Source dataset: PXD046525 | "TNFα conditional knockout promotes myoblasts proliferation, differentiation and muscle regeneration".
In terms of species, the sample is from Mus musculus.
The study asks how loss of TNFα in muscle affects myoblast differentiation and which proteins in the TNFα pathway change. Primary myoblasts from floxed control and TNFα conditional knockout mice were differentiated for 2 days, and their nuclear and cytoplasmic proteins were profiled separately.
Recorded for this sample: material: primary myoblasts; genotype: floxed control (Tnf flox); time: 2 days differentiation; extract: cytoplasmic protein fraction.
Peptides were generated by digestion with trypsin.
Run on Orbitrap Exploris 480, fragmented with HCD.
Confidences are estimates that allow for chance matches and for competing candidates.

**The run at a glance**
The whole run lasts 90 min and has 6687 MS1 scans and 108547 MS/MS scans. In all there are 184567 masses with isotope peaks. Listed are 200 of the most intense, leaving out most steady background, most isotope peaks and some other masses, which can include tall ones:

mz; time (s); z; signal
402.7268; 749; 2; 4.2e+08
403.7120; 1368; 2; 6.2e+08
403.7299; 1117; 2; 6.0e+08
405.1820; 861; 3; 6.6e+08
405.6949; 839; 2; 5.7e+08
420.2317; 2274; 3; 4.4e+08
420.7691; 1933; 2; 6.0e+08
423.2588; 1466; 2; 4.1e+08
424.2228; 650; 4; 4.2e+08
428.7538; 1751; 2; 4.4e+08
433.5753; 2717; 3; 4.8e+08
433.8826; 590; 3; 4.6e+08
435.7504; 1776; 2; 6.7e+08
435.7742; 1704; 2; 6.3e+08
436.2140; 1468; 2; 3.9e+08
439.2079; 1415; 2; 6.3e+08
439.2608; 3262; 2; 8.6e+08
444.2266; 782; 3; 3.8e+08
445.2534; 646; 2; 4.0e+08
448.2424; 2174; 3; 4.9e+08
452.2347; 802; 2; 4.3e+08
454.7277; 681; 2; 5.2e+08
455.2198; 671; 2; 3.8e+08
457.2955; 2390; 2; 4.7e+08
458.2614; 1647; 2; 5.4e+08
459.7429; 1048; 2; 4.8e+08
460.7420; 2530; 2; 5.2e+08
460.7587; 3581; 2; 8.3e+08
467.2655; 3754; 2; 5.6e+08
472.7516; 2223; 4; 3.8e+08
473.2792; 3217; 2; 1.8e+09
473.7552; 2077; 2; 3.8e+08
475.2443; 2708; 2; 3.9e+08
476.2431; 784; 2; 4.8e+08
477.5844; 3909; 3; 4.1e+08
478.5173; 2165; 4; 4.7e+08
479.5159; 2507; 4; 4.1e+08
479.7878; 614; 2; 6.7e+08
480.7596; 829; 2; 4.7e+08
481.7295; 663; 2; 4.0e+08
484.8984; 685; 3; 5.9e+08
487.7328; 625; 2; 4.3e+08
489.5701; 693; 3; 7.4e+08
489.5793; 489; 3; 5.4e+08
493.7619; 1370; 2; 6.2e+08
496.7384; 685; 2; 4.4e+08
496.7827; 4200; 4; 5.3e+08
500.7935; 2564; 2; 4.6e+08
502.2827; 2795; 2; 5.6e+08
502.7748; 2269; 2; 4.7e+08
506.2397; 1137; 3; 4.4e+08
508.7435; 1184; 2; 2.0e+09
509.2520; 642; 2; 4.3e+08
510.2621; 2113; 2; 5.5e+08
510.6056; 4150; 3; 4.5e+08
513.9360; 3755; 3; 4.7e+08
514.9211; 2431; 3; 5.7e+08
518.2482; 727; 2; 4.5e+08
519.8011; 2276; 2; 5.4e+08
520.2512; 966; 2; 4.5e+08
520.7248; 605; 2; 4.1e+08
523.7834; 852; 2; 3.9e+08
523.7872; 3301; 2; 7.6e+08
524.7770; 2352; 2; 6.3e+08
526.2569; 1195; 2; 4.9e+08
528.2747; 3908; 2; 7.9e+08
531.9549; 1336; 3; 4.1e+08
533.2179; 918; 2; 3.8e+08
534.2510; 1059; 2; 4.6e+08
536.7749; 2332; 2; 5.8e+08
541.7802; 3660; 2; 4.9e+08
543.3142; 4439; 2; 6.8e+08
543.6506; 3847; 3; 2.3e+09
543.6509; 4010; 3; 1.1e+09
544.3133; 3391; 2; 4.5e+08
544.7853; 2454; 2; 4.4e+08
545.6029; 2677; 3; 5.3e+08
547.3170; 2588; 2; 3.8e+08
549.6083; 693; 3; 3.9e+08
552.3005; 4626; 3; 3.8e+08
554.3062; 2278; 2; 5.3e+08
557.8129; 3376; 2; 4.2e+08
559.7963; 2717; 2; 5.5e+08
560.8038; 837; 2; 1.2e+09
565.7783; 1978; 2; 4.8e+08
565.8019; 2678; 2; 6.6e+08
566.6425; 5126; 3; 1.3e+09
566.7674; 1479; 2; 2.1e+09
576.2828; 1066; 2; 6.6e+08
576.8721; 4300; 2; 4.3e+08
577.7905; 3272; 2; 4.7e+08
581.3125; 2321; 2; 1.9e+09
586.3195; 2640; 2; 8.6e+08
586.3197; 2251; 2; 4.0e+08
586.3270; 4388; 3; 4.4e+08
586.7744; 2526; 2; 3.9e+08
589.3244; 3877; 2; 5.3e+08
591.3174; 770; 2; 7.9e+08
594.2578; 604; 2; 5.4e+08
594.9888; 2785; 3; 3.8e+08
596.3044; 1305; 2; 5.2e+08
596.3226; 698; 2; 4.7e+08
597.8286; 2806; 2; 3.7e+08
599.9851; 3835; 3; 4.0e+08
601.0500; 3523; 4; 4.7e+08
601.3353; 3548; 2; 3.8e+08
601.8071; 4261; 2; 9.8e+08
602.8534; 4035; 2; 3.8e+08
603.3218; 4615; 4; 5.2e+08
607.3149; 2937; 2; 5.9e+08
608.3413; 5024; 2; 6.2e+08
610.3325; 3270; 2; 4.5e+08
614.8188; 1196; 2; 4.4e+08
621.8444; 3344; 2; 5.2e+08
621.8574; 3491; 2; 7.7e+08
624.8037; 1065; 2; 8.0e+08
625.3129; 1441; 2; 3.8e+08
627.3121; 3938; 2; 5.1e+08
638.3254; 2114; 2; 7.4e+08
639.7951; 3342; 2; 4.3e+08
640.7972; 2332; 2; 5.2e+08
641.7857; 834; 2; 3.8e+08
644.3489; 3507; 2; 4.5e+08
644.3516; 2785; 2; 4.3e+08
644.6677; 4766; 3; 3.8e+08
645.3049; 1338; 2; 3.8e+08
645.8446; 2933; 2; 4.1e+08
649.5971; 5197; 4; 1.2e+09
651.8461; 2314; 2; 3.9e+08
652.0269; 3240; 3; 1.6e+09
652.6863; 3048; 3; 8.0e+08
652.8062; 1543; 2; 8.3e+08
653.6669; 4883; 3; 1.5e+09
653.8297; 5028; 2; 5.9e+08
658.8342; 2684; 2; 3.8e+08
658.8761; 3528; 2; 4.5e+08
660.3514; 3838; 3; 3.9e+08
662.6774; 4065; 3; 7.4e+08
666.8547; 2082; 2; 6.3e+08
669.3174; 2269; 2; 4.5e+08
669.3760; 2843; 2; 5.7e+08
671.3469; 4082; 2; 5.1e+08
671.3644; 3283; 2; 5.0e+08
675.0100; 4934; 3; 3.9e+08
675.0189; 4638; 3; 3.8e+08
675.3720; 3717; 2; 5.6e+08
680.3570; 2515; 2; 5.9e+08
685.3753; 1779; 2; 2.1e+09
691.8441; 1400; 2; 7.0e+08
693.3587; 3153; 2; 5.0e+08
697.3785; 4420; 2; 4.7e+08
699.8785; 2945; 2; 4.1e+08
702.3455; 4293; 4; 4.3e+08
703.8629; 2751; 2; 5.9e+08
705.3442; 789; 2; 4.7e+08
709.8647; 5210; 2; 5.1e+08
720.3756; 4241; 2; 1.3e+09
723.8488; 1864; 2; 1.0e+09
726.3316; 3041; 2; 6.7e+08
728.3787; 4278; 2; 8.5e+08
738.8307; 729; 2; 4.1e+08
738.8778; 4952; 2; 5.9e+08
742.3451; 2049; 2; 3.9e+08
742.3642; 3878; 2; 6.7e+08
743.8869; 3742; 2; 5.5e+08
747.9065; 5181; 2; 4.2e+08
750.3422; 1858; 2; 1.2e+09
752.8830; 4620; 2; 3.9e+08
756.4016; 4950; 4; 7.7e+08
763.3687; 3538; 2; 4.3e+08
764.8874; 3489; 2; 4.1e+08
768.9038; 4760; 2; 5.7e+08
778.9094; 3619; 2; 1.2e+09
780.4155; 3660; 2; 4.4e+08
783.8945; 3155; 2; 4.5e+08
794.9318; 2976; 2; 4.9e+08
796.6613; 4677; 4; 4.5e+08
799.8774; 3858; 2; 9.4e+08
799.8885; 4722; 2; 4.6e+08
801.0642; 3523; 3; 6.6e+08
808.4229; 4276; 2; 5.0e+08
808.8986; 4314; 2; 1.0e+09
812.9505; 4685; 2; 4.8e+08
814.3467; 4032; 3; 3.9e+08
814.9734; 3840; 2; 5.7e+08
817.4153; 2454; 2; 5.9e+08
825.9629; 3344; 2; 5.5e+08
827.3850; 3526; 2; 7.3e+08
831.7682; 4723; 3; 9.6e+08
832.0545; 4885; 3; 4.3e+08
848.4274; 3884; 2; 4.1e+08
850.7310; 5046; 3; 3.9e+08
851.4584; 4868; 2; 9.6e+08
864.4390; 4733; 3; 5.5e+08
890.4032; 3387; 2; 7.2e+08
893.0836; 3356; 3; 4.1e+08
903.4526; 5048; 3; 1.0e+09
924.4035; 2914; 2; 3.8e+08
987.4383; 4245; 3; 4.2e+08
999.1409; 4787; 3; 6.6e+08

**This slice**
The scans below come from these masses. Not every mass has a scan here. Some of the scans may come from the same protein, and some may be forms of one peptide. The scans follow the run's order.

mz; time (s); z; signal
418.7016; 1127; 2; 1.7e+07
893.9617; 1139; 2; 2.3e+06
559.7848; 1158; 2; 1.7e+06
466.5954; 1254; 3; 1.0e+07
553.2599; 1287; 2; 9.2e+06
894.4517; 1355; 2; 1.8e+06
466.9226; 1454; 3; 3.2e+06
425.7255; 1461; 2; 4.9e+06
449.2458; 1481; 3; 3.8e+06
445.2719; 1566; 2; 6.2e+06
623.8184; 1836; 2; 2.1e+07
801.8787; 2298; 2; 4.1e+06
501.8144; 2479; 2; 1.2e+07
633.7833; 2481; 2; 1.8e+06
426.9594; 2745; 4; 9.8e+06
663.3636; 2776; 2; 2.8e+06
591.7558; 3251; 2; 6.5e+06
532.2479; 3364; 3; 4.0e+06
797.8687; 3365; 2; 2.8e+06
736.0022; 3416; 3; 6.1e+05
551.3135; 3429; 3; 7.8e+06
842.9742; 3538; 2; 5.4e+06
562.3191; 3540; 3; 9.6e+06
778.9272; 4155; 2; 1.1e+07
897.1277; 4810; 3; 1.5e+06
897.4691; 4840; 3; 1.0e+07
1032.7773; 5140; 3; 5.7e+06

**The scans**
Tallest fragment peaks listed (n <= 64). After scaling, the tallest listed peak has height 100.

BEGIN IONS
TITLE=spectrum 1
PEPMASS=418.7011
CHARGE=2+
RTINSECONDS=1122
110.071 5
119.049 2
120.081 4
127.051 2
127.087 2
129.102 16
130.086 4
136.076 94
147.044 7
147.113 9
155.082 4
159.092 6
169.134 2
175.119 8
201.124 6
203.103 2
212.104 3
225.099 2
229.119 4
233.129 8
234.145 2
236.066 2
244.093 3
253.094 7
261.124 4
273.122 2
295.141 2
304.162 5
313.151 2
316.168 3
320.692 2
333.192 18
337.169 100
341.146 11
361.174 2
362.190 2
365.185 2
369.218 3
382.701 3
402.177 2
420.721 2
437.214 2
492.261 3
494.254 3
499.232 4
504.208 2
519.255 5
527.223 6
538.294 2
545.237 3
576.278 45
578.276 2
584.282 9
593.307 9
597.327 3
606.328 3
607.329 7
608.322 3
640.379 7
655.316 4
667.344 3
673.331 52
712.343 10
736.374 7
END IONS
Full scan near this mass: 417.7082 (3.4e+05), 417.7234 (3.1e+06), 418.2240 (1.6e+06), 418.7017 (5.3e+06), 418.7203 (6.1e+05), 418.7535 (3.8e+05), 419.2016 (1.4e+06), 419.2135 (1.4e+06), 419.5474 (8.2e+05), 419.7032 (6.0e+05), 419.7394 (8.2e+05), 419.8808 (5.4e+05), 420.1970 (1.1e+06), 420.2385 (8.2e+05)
Matches:
  YPGGEWK (98%)
Protein: Myoferlin (Myof, Q69ZN7)
Identified fragments: 127.087 internal PG-CO, 129.102 y1-H2O, 130.086 y1-NH3, 136.076 imm Y, 147.113 y1, 155.082 internal PG, 159.092 imm W, 212.104 internal PGG, 233.129 a2, 244.093 internal GGE, 261.124 b2, 316.168 y2-NH3, 333.192 y2, 337.169 y6²⁺, 341.146 internal PGGE, 504.208 b5, 519.255 y4, 527.223 internal PGGEW, 576.278 y5, 655.316 y6-H2O, 673.331 y6

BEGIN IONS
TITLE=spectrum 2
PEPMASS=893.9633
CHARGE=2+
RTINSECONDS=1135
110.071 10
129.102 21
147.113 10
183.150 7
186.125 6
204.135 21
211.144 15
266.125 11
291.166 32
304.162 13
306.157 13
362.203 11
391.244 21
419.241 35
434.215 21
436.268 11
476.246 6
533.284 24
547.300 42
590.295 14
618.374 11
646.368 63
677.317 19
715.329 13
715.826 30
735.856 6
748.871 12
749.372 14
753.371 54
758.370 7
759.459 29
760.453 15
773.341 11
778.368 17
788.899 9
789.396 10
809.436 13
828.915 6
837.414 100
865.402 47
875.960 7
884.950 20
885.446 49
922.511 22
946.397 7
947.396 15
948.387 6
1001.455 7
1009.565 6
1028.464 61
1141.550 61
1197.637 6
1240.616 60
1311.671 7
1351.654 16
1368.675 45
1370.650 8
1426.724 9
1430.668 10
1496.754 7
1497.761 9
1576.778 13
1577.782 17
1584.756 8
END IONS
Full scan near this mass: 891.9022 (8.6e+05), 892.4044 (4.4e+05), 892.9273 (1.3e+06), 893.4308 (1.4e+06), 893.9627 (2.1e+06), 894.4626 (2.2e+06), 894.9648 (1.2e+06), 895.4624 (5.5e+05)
Matches:
  IPAHQVLYSTSGGNASGK (99%)
Protein: Myoferlin (Myof, Q69ZN7)
Identified fragments: 110.071 imm H, 129.102 y1-H2O, 147.113 y1, 183.150 a2, 186.125 y2-H2O, 204.135 y2, 211.144 b2, 266.125 internal HQ, 291.166 y3, 306.157 internal PAH, 362.203 y4, 391.244 a4, 419.241 b4, 434.215 internal PAHQ, 476.246 y5, 533.284 internal PAHQV, 547.300 b5, 590.295 y7, 618.374 a6, 646.368 b6, 677.317 y8, 748.871 b15²⁺, 749.372 b15²⁺ M+1, 753.371 y15²⁺, 759.459 b7, 778.368 y9, 788.899 y16²⁺, 789.396 y16²⁺ M+1, 828.915 y17-NH3²⁺, 837.414 y17²⁺, 865.402 y10, 884.950 precursor-H2O²⁺, 885.446 precursor-NH3²⁺, 922.511 b8, 1028.464 y11, 1141.550 y12, 1197.637 b11, 1240.616 y13, 1311.671 b13, 1351.654 y14-NH3, 1368.675 y14, 1496.754 b15, 1497.761 b15 M+1, 1576.778 y16, 1577.782 y16 M+1

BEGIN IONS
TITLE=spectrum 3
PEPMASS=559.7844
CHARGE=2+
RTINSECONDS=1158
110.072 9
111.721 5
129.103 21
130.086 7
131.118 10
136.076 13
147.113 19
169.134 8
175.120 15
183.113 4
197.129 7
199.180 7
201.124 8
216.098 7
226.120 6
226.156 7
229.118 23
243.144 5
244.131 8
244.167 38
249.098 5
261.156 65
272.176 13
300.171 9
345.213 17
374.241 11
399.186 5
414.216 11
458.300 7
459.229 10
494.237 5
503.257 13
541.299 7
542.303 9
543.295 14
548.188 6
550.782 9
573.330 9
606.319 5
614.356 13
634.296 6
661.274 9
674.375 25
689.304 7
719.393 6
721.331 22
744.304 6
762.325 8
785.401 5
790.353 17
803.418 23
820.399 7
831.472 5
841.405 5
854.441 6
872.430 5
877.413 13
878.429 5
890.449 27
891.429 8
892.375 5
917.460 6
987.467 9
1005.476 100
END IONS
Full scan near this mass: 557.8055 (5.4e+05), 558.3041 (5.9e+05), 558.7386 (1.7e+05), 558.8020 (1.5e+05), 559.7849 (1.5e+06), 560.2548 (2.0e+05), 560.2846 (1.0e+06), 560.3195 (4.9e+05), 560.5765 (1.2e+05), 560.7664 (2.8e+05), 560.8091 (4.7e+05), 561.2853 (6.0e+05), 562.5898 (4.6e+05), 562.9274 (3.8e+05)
Matches:
  LN(+0.98)SETDITPK (99%)
Protein: Myoferlin (Myof, Q69ZN7)
Identified fragments: 129.103 y1-H2O, 130.086 y1-NH3, 147.113 y1, 201.124 a2, 226.156 y2-H2O, 229.118 b2, 244.167 y2, 345.213 y3, 458.300 y4, 494.237 y9-H2O²⁺, 550.782 precursor-H2O²⁺, 573.330 y5, 661.274 b6, 674.375 y6, 785.401 y7-H2O, 803.418 y7, 872.430 y8-H2O, 890.449 y8, 987.467 y9-H2O, 1005.476 y9

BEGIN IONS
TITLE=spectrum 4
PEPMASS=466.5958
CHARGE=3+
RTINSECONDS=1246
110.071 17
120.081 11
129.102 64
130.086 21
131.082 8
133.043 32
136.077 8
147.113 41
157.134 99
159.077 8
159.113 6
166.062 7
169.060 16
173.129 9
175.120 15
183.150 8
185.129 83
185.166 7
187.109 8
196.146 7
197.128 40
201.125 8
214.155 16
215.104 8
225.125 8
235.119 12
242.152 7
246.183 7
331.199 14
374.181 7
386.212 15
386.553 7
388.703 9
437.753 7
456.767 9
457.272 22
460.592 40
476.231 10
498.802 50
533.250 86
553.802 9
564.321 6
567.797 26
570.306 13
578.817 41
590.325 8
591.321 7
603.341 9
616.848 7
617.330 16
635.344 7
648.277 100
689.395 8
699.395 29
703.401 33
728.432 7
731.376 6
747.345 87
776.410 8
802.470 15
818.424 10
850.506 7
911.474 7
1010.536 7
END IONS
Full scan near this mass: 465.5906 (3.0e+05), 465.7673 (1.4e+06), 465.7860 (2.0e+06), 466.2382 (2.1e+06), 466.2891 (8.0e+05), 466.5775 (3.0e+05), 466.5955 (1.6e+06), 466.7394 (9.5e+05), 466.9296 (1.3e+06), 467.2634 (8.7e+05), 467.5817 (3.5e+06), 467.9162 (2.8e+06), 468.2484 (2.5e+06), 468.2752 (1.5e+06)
Matches:
  QLC(+57.02)GNNIRPVVK (90%)
Protein: Myoferlin (Myof, Q69ZN7)
Identified fragments: 129.102 y1-H2O, 130.086 y1-NH3, 133.043 imm C(cam), 147.113 y1, 173.129 y3²⁺, 214.155 a2, 225.125 b2-NH3, 242.152 b2, 246.183 y2, 386.212 y10³⁺, 460.592 precursor-H2O³⁺, 498.802 y9²⁺, 567.797 b10-H2O²⁺, 570.306 y10-NH3²⁺, 578.817 y10²⁺, 617.330 b11-H2O²⁺

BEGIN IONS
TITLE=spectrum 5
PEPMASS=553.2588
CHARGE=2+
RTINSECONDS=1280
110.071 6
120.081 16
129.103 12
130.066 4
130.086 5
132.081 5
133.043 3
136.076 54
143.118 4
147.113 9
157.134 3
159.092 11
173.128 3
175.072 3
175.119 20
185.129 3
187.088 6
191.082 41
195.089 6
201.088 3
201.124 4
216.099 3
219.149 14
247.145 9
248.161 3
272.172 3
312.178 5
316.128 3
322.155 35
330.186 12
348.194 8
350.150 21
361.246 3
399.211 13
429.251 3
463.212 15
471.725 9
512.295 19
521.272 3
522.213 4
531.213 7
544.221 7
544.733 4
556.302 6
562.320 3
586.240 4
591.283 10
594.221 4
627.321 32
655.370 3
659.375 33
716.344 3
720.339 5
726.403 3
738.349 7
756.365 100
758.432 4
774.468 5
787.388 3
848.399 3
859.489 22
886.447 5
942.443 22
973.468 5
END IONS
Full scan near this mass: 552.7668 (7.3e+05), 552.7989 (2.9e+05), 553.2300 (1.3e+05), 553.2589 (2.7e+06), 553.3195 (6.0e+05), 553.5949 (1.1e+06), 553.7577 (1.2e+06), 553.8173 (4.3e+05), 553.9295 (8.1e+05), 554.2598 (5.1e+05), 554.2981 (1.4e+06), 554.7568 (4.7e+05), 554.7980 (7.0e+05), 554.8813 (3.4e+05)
Matches:
  YWEDISHR (99%)
Protein: Myoferlin (Myof, Q69ZN7) (or a close relative)
Identified fragments: 110.071 imm H, 136.076 imm Y, 159.092 imm W, 173.128 internal IS-CO, 175.119 y1, 201.124 internal IS, 312.178 y2, 316.128 internal WE, 322.155 a2, 350.150 b2, 399.211 y3, 463.212 y7-NH3²⁺, 471.725 y7²⁺, 512.295 y4, 594.221 b4, 627.321 y5, 738.349 y6-H2O, 756.365 y6, 942.443 y7

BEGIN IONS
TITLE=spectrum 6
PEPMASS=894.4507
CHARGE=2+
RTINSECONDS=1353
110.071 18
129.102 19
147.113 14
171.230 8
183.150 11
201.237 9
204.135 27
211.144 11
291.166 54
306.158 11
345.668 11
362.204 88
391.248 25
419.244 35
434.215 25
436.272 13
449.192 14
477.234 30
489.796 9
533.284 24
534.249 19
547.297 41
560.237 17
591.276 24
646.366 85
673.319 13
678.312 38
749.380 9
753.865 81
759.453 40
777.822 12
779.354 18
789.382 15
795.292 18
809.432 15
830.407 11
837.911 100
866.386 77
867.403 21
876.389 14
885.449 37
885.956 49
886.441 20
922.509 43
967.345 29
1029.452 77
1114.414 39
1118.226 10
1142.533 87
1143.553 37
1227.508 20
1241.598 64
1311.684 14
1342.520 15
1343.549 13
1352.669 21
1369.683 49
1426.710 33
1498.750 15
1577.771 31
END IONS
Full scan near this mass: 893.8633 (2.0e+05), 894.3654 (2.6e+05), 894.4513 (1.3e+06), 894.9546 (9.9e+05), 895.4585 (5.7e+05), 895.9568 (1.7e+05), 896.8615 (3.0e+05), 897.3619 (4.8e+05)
Against scan 2, the neutral mass is about 0.97 Da heavier. Recurring here: scan 2's b6, b7, b8, b13, y1, y2, y3 and y4. Moved by the same mass: scan 2's y7 to 591.276, y9 to 779.354, y10 to 866.386, y11 to 1029.452, y12 to 1142.533.
Matches:
  IPAHQVLYSTSGGN(+0.98)ASGK (99%)
Protein: Myoferlin (Myof, Q69ZN7)
Identified fragments: 110.071 imm H, 129.102 y1-H2O, 147.113 y1, 183.150 a2, 204.135 y2, 211.144 b2, 291.166 y3, 306.158 internal PAH, 362.204 y4, 391.248 a4, 419.244 b4, 434.215 internal PAHQ, 477.234 y5, 533.284 internal PAHQV, 534.249 y6, 547.297 b5, 591.276 y7, 646.366 b6, 678.312 y8, 749.380 b15²⁺, 753.865 y15²⁺, 759.453 b7, 779.354 y9, 789.382 y16²⁺, 837.911 y17²⁺, 866.386 y10, 885.449 precursor-H2O²⁺, 885.956 precursor-H2O²⁺ M+1, 922.509 b8, 1029.452 y11, 1142.533 y12, 1241.598 y13, 1311.684 b13, 1369.683 y14, 1426.710 b14, 1577.771 y16

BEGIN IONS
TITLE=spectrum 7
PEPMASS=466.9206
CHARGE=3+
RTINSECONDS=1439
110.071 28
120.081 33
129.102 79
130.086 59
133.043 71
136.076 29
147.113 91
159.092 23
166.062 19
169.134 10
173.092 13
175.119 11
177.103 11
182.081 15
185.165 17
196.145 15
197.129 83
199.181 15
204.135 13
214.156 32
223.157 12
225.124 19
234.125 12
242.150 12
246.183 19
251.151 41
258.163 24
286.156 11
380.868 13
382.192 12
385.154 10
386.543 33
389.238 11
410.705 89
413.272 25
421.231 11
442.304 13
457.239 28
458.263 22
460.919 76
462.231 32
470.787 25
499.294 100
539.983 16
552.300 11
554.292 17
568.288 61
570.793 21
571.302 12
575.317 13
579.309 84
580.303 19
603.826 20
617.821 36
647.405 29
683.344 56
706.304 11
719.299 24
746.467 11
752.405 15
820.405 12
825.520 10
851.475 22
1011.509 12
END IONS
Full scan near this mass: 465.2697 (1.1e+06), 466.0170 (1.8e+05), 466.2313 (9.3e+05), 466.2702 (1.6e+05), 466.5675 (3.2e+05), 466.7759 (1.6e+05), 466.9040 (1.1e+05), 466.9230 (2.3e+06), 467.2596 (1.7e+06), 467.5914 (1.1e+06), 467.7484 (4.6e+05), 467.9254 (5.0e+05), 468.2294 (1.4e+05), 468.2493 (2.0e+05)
Relative to scan 4, the neutral mass is about 0.97 Da heavier. The peaks in common include that scan's b2, y1 and y2. Shifted by that mass, divided by the ion's charge: that scan's y9²⁺ to 499.294, y10²⁺ to 579.309, y10³⁺ to 386.543.
Matches:
  QLC(+57.02)GN(+0.98)NIRPVVK (85%)
Protein: Myoferlin (Myof, Q69ZN7)
Identified fragments: 129.102 y1-H2O, 130.086 y1-NH3, 133.043 imm C(cam), 147.113 y1, 214.156 a2, 225.124 b2-NH3, 242.150 b2, 246.183 y2, 385.154 b3-NH3, 386.543 y10³⁺, 413.272 y7²⁺, 442.304 y4, 460.919 precursor-H2O³⁺, 470.787 y8²⁺, 499.294 y9²⁺, 568.288 b10-H2O²⁺, 570.793 y10-NH3²⁺, 579.309 y10²⁺, 617.821 b11-H2O²⁺, 825.520 y7

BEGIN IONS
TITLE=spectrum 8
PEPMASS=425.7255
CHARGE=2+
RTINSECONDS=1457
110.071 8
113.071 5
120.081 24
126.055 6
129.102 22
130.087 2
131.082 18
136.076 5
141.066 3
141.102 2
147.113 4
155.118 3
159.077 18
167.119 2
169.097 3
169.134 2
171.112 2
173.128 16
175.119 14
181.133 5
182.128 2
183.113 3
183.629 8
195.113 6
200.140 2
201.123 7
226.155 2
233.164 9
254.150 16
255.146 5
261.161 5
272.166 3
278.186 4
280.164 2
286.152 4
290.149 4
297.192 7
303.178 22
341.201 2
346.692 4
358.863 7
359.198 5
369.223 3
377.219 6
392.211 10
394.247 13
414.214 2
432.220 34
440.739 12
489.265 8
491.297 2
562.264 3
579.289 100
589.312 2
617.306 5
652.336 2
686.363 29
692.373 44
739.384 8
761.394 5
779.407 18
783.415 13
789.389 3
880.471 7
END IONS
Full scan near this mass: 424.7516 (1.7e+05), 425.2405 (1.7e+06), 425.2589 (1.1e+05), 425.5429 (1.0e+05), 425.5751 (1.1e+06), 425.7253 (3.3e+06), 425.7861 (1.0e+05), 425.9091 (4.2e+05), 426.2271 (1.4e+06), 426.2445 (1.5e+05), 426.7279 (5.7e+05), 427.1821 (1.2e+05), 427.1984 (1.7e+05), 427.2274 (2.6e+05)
Matches:
  ASLFEQR (99%)
Protein: Myoferlin (Myof, Q69ZN7)
Identified fragments: 120.081 imm F, 131.082 a2, 141.066 b2-H2O, 159.077 b2, 173.128 internal SL-CO, 175.119 y1, 183.113 internal SL-H2O, 201.123 internal SL, 233.164 internal LF-CO, 254.150 b3-H2O, 261.161 internal LF, 286.152 y2-NH3, 290.149 y4²⁺, 303.178 y2, 346.692 y5²⁺, 414.214 y3-H2O, 432.220 y3, 562.264 y4-NH3, 579.289 y4, 692.373 y5, 761.394 y6-H2O, 779.407 y6

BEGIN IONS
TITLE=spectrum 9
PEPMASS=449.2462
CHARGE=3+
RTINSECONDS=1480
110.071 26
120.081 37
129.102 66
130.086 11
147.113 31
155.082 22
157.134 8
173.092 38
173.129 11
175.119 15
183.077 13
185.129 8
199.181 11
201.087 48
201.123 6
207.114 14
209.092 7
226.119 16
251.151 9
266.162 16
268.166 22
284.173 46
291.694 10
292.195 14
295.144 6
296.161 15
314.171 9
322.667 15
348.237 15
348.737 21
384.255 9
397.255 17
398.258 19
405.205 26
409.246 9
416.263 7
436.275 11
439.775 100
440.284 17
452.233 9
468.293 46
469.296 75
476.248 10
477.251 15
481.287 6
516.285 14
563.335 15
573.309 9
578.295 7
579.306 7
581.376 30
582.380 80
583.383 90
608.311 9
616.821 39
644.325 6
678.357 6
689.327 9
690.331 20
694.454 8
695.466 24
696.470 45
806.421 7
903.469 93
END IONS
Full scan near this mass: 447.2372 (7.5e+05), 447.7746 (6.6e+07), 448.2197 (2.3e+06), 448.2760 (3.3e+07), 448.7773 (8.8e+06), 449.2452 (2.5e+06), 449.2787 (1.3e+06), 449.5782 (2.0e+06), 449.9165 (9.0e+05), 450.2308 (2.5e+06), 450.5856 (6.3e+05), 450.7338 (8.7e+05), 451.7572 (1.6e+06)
Matches:
  LSNKPQDFQIR (99%)
Protein: Myoferlin (Myof, Q69ZN7)
Identified fragments: 120.081 imm F, 173.129 a2, 175.119 y1, 201.123 b2, 416.263 y3, 452.233 y7²⁺, 516.285 y8²⁺, 563.335 y4, 573.309 y9²⁺, 608.311 y10-NH3²⁺, 616.821 y10²⁺, 678.357 y5, 806.421 y6, 903.469 y7

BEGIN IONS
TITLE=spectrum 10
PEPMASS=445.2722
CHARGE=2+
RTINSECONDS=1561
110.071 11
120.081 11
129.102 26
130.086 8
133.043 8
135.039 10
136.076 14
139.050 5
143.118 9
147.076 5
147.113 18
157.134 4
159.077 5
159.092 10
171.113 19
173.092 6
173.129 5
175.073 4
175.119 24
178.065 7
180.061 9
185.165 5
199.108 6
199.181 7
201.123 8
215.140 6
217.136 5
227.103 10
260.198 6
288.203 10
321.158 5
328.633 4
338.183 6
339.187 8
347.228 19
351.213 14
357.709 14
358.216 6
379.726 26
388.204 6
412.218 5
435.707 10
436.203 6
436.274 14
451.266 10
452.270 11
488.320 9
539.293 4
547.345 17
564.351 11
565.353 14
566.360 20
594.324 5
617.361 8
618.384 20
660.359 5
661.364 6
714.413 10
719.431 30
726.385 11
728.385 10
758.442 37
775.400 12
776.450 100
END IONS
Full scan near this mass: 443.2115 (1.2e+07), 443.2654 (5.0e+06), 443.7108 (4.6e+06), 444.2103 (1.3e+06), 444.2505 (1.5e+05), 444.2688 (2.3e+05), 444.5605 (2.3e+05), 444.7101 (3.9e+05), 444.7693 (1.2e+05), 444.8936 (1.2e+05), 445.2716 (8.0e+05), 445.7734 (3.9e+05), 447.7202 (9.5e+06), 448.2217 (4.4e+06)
Matches:
  IGTATVSLK (99%)
Protein: Myoferlin (Myof, Q69ZN7)
Identified fragments: 129.102 y1-H2O, 130.086 y1-NH3, 143.118 a2, 147.113 y1, 159.077 internal GT, 171.113 b2, 173.092 internal TA, 173.129 internal TV-CO, 201.123 internal TV, 215.140 y4-NH3²⁺, 260.198 y2, 347.228 y3, 351.213 y7-H2O²⁺, 379.726 y8-H2O²⁺, 547.345 y5, 618.384 y6, 719.431 y7, 758.442 y8-H2O, 776.450 y8

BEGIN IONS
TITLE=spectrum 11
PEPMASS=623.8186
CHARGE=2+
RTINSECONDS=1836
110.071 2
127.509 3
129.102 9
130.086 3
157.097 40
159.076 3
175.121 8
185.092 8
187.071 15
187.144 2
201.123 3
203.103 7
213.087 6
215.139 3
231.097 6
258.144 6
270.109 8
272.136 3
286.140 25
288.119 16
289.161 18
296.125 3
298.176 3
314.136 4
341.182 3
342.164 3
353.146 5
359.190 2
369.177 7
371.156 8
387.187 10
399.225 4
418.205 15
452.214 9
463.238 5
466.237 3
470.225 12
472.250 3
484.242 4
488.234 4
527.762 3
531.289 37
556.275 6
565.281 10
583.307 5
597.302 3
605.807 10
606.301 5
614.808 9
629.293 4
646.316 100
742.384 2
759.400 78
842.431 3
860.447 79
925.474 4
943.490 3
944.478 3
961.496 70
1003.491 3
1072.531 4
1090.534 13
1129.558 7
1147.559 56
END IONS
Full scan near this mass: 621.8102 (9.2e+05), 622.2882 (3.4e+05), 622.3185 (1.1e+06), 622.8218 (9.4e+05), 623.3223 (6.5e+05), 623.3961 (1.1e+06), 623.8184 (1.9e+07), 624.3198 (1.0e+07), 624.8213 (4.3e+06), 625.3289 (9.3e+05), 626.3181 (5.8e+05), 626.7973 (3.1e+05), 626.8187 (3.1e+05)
Matches:
  VGETTIDLENR (99%)
Protein: Myoferlin (Myof, Q69ZN7)
Identified fragments: 129.102 a2, 157.097 b2, 159.076 internal GE-CO, 175.121 y1, 185.092 internal TT-H2O, 187.071 internal GE, 187.144 internal TI-CO, 203.103 internal TT, 213.087 internal ET-H2O, 215.139 internal TI, 231.097 internal ET, 258.144 a3, 270.109 internal GET-H2O, 272.136 y2-NH3, 286.140 b3, 288.119 internal GET, 289.161 y2, 359.190 a4, 369.177 b4-H2O, 387.187 b4, 418.205 y3, 470.225 b5-H2O, 472.250 y8-H2O²⁺, 488.234 b5, 531.289 y4, 565.281 y10-H2O²⁺, 583.307 b6-H2O, 614.808 precursor-H2O²⁺, 629.293 y5-NH3, 646.316 y5, 759.400 y6, 842.431 y7-H2O, 860.447 y7, 943.490 y8-H2O, 961.496 y8, 1090.534 y9, 1129.558 y10-H2O, 1147.559 y10

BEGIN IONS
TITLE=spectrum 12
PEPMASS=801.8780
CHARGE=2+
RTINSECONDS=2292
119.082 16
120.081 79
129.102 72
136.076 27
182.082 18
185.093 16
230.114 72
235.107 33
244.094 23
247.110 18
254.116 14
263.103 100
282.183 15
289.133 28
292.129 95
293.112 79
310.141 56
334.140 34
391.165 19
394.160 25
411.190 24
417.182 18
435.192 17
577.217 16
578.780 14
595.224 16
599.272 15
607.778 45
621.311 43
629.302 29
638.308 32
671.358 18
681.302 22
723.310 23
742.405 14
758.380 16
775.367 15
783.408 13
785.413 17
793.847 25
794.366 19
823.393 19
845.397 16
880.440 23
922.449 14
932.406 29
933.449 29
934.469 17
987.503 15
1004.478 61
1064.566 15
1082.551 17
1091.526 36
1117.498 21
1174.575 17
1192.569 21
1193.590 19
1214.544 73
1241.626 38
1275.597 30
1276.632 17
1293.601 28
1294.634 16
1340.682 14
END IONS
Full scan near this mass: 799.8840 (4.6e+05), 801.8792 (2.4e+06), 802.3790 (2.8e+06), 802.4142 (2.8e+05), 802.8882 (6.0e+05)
Matches:
  FDATC(+57.02)KPLASTTQY (99%)
Protein: Myoferlin (Myof, Q69ZN7)
Identified fragments: 120.081 imm F, 136.076 imm Y, 182.082 y1, 230.114 internal TQ, 235.107 a2, 263.103 b2, 282.183 internal PLA, 289.133 internal C(+57.02)K, 292.129 y2-H2O, 293.112 y2-NH3, 310.141 y2, 334.140 b3, 394.160 y3-NH3, 411.190 y3, 417.182 b4-H2O, 435.192 b4, 577.217 b5-H2O, 595.224 b5, 599.272 y5, 638.308 b12-H2O²⁺, 723.310 b6, 880.440 y8, 933.449 b8, 1004.478 b9, 1091.526 b10, 1174.575 b11-H2O, 1192.569 b11, 1275.597 b12-H2O, 1293.601 b12

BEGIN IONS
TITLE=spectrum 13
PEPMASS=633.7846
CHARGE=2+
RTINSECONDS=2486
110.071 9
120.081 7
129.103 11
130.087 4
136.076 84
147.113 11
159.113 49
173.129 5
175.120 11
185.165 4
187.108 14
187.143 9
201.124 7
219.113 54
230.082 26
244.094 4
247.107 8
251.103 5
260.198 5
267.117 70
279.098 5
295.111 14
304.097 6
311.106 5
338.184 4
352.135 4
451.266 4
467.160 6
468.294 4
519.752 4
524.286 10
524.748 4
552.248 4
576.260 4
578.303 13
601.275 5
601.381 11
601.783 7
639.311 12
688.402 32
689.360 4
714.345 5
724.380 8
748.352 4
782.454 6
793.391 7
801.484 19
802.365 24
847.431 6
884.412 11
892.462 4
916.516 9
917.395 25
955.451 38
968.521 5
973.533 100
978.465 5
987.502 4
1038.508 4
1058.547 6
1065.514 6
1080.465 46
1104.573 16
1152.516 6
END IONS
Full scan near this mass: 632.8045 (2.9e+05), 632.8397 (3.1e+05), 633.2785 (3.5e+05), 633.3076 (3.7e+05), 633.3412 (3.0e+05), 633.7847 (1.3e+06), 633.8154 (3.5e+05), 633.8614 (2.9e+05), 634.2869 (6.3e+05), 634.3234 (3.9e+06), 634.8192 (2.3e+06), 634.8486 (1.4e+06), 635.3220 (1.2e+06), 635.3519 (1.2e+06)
Matches:
  SVYDYDTFTR (99%)
Protein: Myoferlin (Myof, Q69ZN7)
Identified fragments: 120.081 imm F, 136.076 imm Y, 159.113 a2, 175.120 y1, 187.108 b2, 524.286 y4, 639.311 y5, 802.365 y6, 917.395 y7, 1080.465 y8

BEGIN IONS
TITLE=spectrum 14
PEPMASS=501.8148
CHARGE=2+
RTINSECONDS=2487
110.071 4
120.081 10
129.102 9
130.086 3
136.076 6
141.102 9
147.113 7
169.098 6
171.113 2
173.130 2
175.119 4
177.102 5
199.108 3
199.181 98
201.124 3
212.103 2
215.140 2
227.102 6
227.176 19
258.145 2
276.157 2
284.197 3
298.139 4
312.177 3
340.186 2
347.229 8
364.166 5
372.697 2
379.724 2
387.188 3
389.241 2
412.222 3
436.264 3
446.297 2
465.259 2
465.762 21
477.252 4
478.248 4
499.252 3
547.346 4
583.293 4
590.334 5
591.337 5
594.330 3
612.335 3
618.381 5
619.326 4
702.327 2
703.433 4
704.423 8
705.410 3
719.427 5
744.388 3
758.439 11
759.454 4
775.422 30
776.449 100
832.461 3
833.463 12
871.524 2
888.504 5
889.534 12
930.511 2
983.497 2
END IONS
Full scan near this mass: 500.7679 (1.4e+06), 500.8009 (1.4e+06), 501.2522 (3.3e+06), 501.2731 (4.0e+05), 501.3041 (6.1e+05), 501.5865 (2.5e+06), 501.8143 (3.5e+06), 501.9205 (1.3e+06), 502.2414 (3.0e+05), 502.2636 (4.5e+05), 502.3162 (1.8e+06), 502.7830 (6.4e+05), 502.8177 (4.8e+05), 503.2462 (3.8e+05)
Against scan 10, the neutral mass is about 113.09 Da heavier. Recurring here: scan 10's y1, y3, y5, y6, y7 and y8. Moved by the same mass: scan 10's b2 to 284.197 (b3 here).
Matches:
  LIGTATVSLK (99%)
Protein: Myoferlin (Myof, Q69ZN7)
Identified fragments: 129.102 y1-H2O, 130.086 y1-NH3, 147.113 y1, 171.113 internal IG, 173.130 internal TV-CO, 199.181 a2, 201.124 internal TV, 227.176 b2, 284.197 b3, 347.229 y3, 379.724 y8-H2O²⁺, 436.264 y9-H2O²⁺, 446.297 y4, 547.346 y5, 618.381 y6, 719.427 y7, 758.439 y8-H2O, 776.449 y8, 871.524 y9-H2O, 889.534 y9

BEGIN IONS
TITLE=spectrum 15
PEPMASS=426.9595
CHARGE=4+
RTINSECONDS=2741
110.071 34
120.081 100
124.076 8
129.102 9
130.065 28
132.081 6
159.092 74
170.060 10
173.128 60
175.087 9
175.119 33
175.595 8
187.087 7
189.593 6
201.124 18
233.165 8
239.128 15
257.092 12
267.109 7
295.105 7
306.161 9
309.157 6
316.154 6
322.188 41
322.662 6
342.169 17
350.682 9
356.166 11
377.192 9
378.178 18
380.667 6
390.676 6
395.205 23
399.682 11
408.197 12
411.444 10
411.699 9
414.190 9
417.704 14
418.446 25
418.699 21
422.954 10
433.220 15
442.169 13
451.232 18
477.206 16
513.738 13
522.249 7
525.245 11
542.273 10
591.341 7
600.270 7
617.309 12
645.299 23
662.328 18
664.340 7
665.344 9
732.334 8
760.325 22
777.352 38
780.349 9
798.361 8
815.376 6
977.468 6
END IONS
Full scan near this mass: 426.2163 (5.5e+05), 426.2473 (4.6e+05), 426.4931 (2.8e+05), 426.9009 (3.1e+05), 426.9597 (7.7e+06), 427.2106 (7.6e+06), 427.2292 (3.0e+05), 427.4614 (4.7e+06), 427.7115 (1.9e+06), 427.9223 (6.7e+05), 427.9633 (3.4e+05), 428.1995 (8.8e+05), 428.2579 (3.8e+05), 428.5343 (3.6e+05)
Matches:
  KEHFWSIDQT(-18.01)EFR (85%)
Protein: Myoferlin (Myof, Q69ZN7)
Identified fragments: 110.071 imm H, 120.081 imm F, 159.092 imm W, 173.128 internal SI-CO, 175.119 y1, 189.593 b3-NH3²⁺, 201.124 internal SI, 267.109 internal EH, 316.154 internal SID, 322.188 y2, 322.662 y5-H2O²⁺, 356.166 b5-NH3²⁺, 377.192 b3-H2O, 378.178 b3-NH3, 380.667 y6-NH3²⁺, 395.205 b3, 399.682 b6-NH3²⁺, 408.197 b6²⁺, 433.220 y3-H2O, 451.232 y3, 513.738 b8-NH3²⁺, 522.249 b8²⁺, 525.245 b4-NH3, 542.273 b4, 645.299 y5-NH3, 662.328 y5, 760.325 y6-NH3, 777.352 y6, 780.349 y12-NH3²⁺, 798.361 b6-NH3, 815.376 b6, 977.468 y8

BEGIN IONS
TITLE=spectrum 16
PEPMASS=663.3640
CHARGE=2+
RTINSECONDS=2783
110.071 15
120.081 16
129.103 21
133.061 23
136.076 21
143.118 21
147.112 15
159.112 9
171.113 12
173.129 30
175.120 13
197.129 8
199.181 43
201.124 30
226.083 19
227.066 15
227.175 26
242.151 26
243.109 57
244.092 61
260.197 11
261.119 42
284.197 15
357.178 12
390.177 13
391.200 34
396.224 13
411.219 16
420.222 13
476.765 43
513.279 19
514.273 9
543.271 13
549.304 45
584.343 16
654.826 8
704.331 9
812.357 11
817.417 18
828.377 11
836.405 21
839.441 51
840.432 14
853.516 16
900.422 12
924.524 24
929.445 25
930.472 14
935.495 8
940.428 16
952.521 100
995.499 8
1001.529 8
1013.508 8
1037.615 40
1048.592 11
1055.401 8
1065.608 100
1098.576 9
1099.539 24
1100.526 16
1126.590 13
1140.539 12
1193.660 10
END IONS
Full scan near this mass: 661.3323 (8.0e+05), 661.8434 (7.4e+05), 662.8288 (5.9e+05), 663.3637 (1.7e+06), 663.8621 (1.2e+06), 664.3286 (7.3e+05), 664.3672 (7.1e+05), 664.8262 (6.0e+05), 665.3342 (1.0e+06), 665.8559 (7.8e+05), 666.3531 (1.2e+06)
Matches:
  DQLRPTQLLQN (99%)
Protein: Myoferlin (Myof, Q69ZN7)
Identified fragments: 133.061 y1, 226.083 b2-H2O, 227.066 b2-NH3, 243.109 y2-H2O, 244.092 b2, 261.119 y2, 357.178 b3, 411.219 b7-H2O²⁺, 420.222 b7²⁺, 476.765 b8²⁺, 513.279 b4, 839.441 b7, 924.524 a8, 935.495 b8-NH3, 952.521 b8, 1037.615 a9, 1065.608 b9, 1193.660 b10

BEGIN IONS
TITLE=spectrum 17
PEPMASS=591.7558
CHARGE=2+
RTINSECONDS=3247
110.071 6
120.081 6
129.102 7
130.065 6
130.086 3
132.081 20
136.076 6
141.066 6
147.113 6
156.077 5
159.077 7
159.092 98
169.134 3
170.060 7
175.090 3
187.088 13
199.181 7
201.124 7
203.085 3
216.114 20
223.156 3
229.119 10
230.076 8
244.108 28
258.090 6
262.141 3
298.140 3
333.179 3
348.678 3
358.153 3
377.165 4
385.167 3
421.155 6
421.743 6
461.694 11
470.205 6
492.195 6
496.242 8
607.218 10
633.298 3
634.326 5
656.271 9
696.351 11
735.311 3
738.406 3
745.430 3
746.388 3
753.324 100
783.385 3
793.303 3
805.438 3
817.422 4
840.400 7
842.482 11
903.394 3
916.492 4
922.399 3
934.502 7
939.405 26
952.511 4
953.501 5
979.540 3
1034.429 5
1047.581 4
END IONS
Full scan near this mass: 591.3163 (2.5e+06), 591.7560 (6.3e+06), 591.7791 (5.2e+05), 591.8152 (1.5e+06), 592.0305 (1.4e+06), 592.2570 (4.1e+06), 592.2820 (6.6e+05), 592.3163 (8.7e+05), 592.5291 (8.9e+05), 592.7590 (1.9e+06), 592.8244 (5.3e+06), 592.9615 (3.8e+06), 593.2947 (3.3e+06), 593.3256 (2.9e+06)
Matches:
  GWWPC(+57.02)YADK (99%)
Protein: Myoferlin (Myof, Q69ZN7)
Identified fragments: 129.102 y1-H2O, 130.086 y1-NH3, 136.076 imm Y, 147.113 y1, 159.092 imm W, 216.114 a2, 244.108 b2, 258.090 internal PC(+57.02), 262.141 y2, 333.179 y3, 377.165 y6²⁺, 421.155 internal PC(+57.02)Y, 461.694 y7-NH3²⁺, 470.205 y7²⁺, 492.195 internal PC(+57.02)YA, 496.242 y4, 607.218 internal PC(+57.02)YAD, 656.271 y5, 735.311 y6-H2O, 753.324 y6, 939.405 y7

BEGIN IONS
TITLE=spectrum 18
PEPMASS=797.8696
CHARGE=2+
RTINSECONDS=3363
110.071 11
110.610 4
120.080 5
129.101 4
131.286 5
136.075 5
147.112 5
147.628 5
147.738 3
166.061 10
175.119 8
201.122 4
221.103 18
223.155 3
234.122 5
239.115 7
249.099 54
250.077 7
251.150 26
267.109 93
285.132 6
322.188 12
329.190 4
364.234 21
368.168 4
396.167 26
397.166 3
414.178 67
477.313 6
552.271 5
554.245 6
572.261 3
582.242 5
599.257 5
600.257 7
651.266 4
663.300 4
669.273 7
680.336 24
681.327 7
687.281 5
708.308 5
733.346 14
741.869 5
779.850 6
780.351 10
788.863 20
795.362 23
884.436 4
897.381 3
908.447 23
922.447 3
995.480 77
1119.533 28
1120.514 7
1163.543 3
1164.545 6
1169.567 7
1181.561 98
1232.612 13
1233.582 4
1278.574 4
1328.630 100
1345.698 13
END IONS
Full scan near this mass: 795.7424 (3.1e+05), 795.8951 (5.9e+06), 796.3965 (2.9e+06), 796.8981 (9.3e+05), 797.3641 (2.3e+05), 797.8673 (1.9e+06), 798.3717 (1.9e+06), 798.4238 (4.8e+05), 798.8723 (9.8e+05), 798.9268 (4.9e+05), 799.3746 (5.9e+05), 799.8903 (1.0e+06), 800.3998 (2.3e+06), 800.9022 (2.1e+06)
Matches:
  EHFWSIDQTEFR (99%)
Protein: Myoferlin (Myof, Q69ZN7)
Identified fragments: 110.071 imm H, 120.080 imm F, 175.119 y1, 201.122 internal SI, 239.115 a2, 249.099 b2-H2O, 267.109 b2, 322.188 y2, 396.167 b3-H2O, 414.178 b3, 572.261 a4, 582.242 b4-H2O, 600.257 b4, 669.273 b5-H2O, 680.336 y5, 733.346 y11²⁺, 788.863 precursor-H2O²⁺, 795.362 y6, 897.381 b7-H2O, 908.447 y7, 995.480 y8, 1163.543 y9-H2O, 1181.561 y9, 1328.630 y10
Likely also present: IHILPSLNPDGYEK (2+), giving 147.112 y1, 251.150 b2, 364.234 b3, 1119.533 y10, 1232.612 y11, 1345.698 y12

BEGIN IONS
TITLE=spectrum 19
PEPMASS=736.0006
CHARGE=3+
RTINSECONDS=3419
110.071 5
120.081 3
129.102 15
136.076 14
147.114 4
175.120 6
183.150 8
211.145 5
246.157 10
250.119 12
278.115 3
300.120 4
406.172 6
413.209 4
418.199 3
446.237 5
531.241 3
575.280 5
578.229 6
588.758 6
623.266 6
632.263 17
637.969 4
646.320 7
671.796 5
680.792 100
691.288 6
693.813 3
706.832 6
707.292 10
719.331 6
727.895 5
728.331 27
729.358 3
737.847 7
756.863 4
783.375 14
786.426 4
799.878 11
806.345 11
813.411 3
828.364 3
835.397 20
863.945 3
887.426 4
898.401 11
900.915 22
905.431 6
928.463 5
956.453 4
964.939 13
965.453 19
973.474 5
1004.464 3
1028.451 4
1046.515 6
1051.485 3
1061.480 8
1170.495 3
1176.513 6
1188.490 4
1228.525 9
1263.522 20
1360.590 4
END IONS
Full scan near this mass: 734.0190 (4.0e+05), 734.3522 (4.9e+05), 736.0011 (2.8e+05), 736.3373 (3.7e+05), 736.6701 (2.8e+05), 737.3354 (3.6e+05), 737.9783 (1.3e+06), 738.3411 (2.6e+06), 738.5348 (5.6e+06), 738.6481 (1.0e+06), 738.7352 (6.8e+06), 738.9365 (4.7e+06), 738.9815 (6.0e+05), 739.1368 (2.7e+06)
Matches: no reliable match

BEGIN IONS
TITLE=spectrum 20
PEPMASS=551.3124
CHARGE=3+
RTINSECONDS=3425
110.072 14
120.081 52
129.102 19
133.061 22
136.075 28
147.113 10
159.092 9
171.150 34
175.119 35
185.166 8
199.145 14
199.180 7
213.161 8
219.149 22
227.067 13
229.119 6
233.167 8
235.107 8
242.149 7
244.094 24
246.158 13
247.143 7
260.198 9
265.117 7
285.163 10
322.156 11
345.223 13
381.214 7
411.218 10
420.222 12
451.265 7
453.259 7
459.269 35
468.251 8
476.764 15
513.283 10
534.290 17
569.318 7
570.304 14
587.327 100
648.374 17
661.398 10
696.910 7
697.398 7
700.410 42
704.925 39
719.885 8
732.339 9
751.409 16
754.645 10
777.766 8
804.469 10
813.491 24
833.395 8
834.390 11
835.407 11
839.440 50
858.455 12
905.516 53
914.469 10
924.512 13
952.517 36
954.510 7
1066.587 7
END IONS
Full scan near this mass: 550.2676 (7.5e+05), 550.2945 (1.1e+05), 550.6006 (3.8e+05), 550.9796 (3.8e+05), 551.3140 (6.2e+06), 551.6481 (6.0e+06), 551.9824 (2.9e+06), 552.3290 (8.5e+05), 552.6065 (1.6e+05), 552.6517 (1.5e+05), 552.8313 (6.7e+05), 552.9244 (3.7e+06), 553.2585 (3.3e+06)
Compared with scan 16, the neutral mass is about 326.20 Da heavier. Shared peaks include that scan's b2, b4, b7, b7²⁺, b8 and b8²⁺. Moved by the same mass: that scan's y1 to 459.269 (y4 here), y2 to 587.327 (y5 here).
Matches:
  DQLRPTQLLQNVAR (99%)
Protein: Myoferlin (Myof, Q69ZN7)
Identified fragments: 175.119 y1, 227.067 b2-NH3, 242.149 internal QL, 244.094 b2, 246.158 y2, 345.223 y3, 411.218 b7-H2O²⁺, 420.222 b7²⁺, 459.269 y4, 468.251 b8-NH3²⁺, 476.764 b8²⁺, 513.283 b4, 570.304 y5-NH3, 587.327 y5, 648.374 y11²⁺, 700.410 y6, 704.925 y12²⁺, 813.491 y7, 839.440 b7, 952.517 b8

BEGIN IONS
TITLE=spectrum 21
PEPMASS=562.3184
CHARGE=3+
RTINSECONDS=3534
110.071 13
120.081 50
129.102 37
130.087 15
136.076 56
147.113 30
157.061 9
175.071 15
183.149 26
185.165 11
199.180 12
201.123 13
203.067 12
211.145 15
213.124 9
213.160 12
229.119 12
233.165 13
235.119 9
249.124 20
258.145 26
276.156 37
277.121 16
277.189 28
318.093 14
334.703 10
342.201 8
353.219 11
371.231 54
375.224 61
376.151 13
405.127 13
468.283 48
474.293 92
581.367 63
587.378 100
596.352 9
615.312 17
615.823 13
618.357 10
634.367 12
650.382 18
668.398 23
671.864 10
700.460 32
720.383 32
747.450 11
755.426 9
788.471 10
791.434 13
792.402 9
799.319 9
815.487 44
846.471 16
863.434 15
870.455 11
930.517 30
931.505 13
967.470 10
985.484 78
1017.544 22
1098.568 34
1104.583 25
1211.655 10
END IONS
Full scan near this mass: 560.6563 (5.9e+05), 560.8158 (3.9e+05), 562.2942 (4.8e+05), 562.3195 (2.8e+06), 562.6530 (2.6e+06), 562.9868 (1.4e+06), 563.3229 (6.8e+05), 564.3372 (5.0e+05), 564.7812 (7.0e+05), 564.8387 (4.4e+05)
Matches:
  KLEPISSDDLLVVEK (99%)
Protein: Myoferlin (Myof, Q69ZN7)
Identified fragments: 129.102 y1-H2O, 130.087 y1-NH3, 147.113 y1, 157.061 internal SS-H2O, 175.071 internal SS, 183.149 internal PI-CO, 185.165 internal LV-CO, 201.123 internal IS, 203.067 internal SD, 211.145 internal PI, 213.160 internal LV, 229.119 internal DL, 258.145 y2-H2O, 276.156 y2, 318.093 internal SDD, 334.703 b6²⁺, 342.201 internal DLL, 353.219 b3-H2O, 371.231 b3, 375.224 y3, 405.127 internal SSDD, 468.283 b4, 474.293 y4, 581.367 b5, 587.378 y5, 650.382 b6-H2O, 668.398 b6, 700.460 y6, 755.426 b7, 815.487 y7, 870.455 b8, 930.517 y8, 967.470 b9-H2O, 985.484 b9, 1017.544 y9, 1098.568 b10, 1104.583 y10, 1211.655 b11

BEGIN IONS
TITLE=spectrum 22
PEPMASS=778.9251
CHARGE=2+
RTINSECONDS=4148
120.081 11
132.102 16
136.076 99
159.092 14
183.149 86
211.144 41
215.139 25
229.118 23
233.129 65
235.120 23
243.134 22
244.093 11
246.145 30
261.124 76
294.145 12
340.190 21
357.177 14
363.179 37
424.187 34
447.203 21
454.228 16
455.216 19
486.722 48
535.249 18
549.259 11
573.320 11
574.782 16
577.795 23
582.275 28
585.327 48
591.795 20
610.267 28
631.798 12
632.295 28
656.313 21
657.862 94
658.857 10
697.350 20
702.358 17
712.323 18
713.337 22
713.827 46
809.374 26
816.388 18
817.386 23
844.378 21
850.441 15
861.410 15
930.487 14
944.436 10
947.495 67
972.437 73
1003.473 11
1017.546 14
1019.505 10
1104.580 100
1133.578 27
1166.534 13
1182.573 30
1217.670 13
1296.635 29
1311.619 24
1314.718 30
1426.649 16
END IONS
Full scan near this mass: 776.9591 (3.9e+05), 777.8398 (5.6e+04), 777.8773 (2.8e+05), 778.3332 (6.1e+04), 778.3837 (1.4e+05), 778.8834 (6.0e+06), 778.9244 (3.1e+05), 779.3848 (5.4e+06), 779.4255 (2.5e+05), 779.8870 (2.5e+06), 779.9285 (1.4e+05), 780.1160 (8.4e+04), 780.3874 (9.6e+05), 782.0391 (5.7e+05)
Against scan 21, this peptide measures about 128.10 Da lighter. Recurring here: scan 21's y9 and y10. Shifted by that mass: scan 21's b3 to 243.134 (b2 here), b4 to 340.190 (b3 here).
Matches:
  LEPISSDDLLVVEK (90%)
Protein: Myoferlin (Myof, Q69ZN7)
Identified fragments: 215.139 a2, 243.134 b2, 340.190 b3, 657.862 y12²⁺, 1017.546 y9, 1104.580 y10, 1217.670 y11, 1314.718 y12
Likely also present: YPYWPHQPIENL (2+), giving 132.102 y1, 246.145 y2, 261.124 b2, 424.187 b3, 585.327 y5, 610.267 b4, 844.378 b6, 850.441 y7, 947.495 y8, 972.437 b7, 1133.578 y9, 1182.573 b9, 1296.635 y10, 1311.619 b10

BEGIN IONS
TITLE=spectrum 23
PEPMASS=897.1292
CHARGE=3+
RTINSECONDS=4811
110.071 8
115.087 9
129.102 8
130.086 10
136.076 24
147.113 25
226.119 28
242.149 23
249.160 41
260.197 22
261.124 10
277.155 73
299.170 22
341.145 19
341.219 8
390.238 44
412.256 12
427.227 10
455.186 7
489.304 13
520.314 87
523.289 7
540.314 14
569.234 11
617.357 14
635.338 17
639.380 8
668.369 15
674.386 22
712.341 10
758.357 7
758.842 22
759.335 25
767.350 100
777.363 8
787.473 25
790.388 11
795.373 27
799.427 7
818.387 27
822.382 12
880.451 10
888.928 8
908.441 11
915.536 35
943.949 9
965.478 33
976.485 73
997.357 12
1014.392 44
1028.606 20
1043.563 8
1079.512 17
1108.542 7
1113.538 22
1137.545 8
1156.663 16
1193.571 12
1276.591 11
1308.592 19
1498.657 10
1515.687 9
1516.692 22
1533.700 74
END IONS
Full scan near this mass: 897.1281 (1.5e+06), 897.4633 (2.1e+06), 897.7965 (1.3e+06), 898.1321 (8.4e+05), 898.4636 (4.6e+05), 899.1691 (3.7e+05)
Matches:
  IYIVQGLQLQPQDNNGLC(+57.02)DPYIK (99%)
Protein: Myoferlin (Myof, Q69ZN7)
Identified fragments: 129.102 y1-H2O, 130.086 y1-NH3, 136.076 imm Y, 147.113 y1, 226.119 internal QP, 242.149 internal LQ, 249.160 a2, 260.197 y2, 261.124 internal PY, 277.155 b2, 299.170 internal QGL, 341.145 internal PQD, 341.219 internal IVQ, 390.238 b3, 412.256 internal GLQL, 427.227 internal QGLQ, 455.186 internal PQDN, 489.304 b4, 520.314 y4, 569.234 internal PQDNN, 617.357 b5, 635.338 y5, 674.386 b6, 758.357 y13-H2O²⁺, 758.842 y13-NH3²⁺, 767.350 y13²⁺, 777.363 y6-H2O, 787.473 b7, 795.373 y6, 822.382 y14-H2O²⁺, 908.441 y7, 915.536 b8, 965.478 y8, 1028.606 b9, 1079.512 y9, 1156.663 b10, 1193.571 y10, 1308.592 y11, 1515.687 y13-H2O, 1516.692 y13-NH3, 1533.700 y13

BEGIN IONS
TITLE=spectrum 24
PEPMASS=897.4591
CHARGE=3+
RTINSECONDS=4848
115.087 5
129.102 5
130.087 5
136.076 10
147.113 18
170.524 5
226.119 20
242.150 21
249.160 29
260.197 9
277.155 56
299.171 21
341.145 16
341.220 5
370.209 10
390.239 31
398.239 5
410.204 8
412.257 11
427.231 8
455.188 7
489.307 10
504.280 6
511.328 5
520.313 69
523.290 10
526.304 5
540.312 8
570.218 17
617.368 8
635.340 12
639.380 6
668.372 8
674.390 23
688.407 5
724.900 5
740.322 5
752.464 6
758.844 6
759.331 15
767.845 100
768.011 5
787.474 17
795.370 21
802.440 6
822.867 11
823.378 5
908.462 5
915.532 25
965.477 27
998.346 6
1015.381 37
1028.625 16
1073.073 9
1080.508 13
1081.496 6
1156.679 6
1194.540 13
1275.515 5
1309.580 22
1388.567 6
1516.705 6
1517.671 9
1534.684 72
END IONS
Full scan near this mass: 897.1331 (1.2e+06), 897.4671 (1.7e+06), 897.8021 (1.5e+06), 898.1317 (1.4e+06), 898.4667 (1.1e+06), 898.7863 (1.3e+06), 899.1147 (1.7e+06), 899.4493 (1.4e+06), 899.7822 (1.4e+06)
Relative to scan 23, the neutral mass is about 0.99 Da heavier. Recurring here: scan 23's b10, y1, y2, y4, y5, y6, y7 and y8. Shifted by that mass, divided by the ion's charge: scan 23's y9 to 1080.508, y10 to 1194.540, y11 to 1309.580, y13 to 1534.684, y13²⁺ to 767.845.
Matches:
  IYIVQGLQLQPQDNN(+0.98)GLC(+57.02)DPYIK (98%)
Protein: Myoferlin (Myof, Q69ZN7)
Identified fragments: 129.102 y1-H2O, 130.087 y1-NH3, 136.076 imm Y, 147.113 y1, 226.119 internal QP, 242.150 internal LQ, 249.160 a2, 260.197 y2, 277.155 b2, 299.171 internal QGL, 341.145 internal PQD, 341.220 internal IVQ, 370.209 internal QLQ, 390.239 b3, 398.239 internal IVQG, 412.257 internal GLQL, 427.231 internal QGLQ, 455.188 internal PQDN, 489.307 b4, 504.280 internal YIVQ, 520.313 y4, 570.218 internal PQDNN(+0.98), 617.368 b5, 635.340 y5, 674.390 b6, 758.844 y13-H2O²⁺, 759.331 y13-NH3²⁺, 767.845 y13²⁺, 787.474 b7, 795.370 y6, 822.867 y14-H2O²⁺, 908.462 y7, 915.532 b8, 965.477 y8, 1028.625 b9, 1080.508 y9, 1156.679 b10, 1194.540 y10, 1309.580 y11, 1517.671 y13-NH3, 1534.684 y13

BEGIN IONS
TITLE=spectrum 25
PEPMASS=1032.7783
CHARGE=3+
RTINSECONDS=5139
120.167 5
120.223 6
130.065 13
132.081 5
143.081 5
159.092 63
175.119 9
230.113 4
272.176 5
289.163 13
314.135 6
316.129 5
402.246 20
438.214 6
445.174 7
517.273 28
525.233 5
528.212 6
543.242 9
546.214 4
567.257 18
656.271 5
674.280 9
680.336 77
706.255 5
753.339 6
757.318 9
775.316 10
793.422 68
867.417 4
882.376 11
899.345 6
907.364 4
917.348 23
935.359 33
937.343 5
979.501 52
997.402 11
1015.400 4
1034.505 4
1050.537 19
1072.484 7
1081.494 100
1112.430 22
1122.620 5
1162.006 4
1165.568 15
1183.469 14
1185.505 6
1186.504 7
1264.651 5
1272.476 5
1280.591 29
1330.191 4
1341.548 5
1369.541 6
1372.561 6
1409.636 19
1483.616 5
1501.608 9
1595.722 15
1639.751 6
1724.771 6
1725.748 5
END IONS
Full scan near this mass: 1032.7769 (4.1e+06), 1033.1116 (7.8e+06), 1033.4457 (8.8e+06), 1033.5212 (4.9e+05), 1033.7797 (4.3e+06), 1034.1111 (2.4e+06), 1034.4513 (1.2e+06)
Matches:
  AASPSEMTC(+57.02)PPGWEWEDDAWIYDINR (99%)
Protein: Myoferlin (Myof, Q69ZN7)
Identified fragments: 143.081 b2, 159.092 imm W, 175.119 y1, 230.113 b3, 289.163 y2, 314.135 internal PSE, 316.129 internal WE, 402.246 y3, 438.214 internal PPGW, 445.174 internal EWE, 517.273 y4, 525.233 b6-H2O, 543.242 b6, 567.257 internal PPGWE, 656.271 b7-H2O, 674.280 b7, 680.336 y5, 706.255 internal PSEMTC(+57.02), 753.339 internal PPGWEW, 757.318 b8-H2O, 793.422 y6, 907.364 a9, 917.348 b9-H2O, 935.359 b9, 979.501 y7, 1050.537 y8, 1072.484 y17-H2O²⁺, 1081.494 y17²⁺, 1165.568 y9, 1280.591 y10, 1372.561 b13, 1409.636 y11, 1501.608 b14, 1595.722 y12, 1724.771 y13

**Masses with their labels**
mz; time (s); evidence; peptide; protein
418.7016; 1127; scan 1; YPGGEWK; Myof
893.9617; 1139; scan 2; IPAHQVLYSTSGGNASGK; Myof
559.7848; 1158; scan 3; LN(+0.98)SETDITPK; Myof
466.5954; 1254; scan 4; QLC(+57.02)GNNIRPVVK; Myof
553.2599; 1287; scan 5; YWEDISHR; Myof (or a close relative)
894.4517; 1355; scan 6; IPAHQVLYSTSGGN(+0.98)ASGK; Myof
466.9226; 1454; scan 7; QLC(+57.02)GN(+0.98)NIRPVVK; Myof
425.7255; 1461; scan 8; ASLFEQR; Myof
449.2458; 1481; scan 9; LSNKPQDFQIR; Myof
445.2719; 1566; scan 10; IGTATVSLK; Myof
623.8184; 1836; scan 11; VGETTIDLENR; Myof
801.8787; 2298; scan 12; FDATC(+57.02)KPLASTTQY; Myof
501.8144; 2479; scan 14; LIGTATVSLK; Myof
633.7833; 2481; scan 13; SVYDYDTFTR; Myof
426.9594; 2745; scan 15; KEHFWSIDQT(-18.01)EFR; Myof
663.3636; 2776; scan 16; DQLRPTQLLQN; Myof
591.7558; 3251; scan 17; GWWPC(+57.02)YADK; Myof
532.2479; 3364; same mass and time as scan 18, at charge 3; EHFWSIDQTEFR; Myof
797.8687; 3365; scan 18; EHFWSIDQTEFR; Myof
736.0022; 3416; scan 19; not assigned; -
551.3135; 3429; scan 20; DQLRPTQLLQNVAR; Myof
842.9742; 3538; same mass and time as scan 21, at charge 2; KLEPISSDDLLVVEK; Myof
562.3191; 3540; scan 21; KLEPISSDDLLVVEK; Myof
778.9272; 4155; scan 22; LEPISSDDLLVVEK; Myof
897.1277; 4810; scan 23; IYIVQGLQLQPQDNNGLC(+57.02)DPYIK; Myof
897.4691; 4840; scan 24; IYIVQGLQLQPQDNN(+0.98)GLC(+57.02)DPYIK; Myof
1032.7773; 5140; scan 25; AASPSEMTC(+57.02)PPGWEWEDDAWIYDINR; Myof

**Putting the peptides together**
- Scans 1, 2, 3, 4, 5, 6, 7, 8, 9, 10, 11, 12, 13, 14, 15, 16, 17, 18, 20, 21, 22, 23, 24 and 25: 21 peptides of Myoferlin (Myof, Q69ZN7). These scans cover residues 80-89, 192-202, 210-221, 540-554, 593-606, 633-640, 778-795, 928-934, 948-973, 1225-1234, 1544-1566, 1608-1617, 1621-1631, 1656-1669, 1853-1865, 1925-1931 and 1935-1943 of its 2048 residues. 1 of the peptides could also come from a close relative.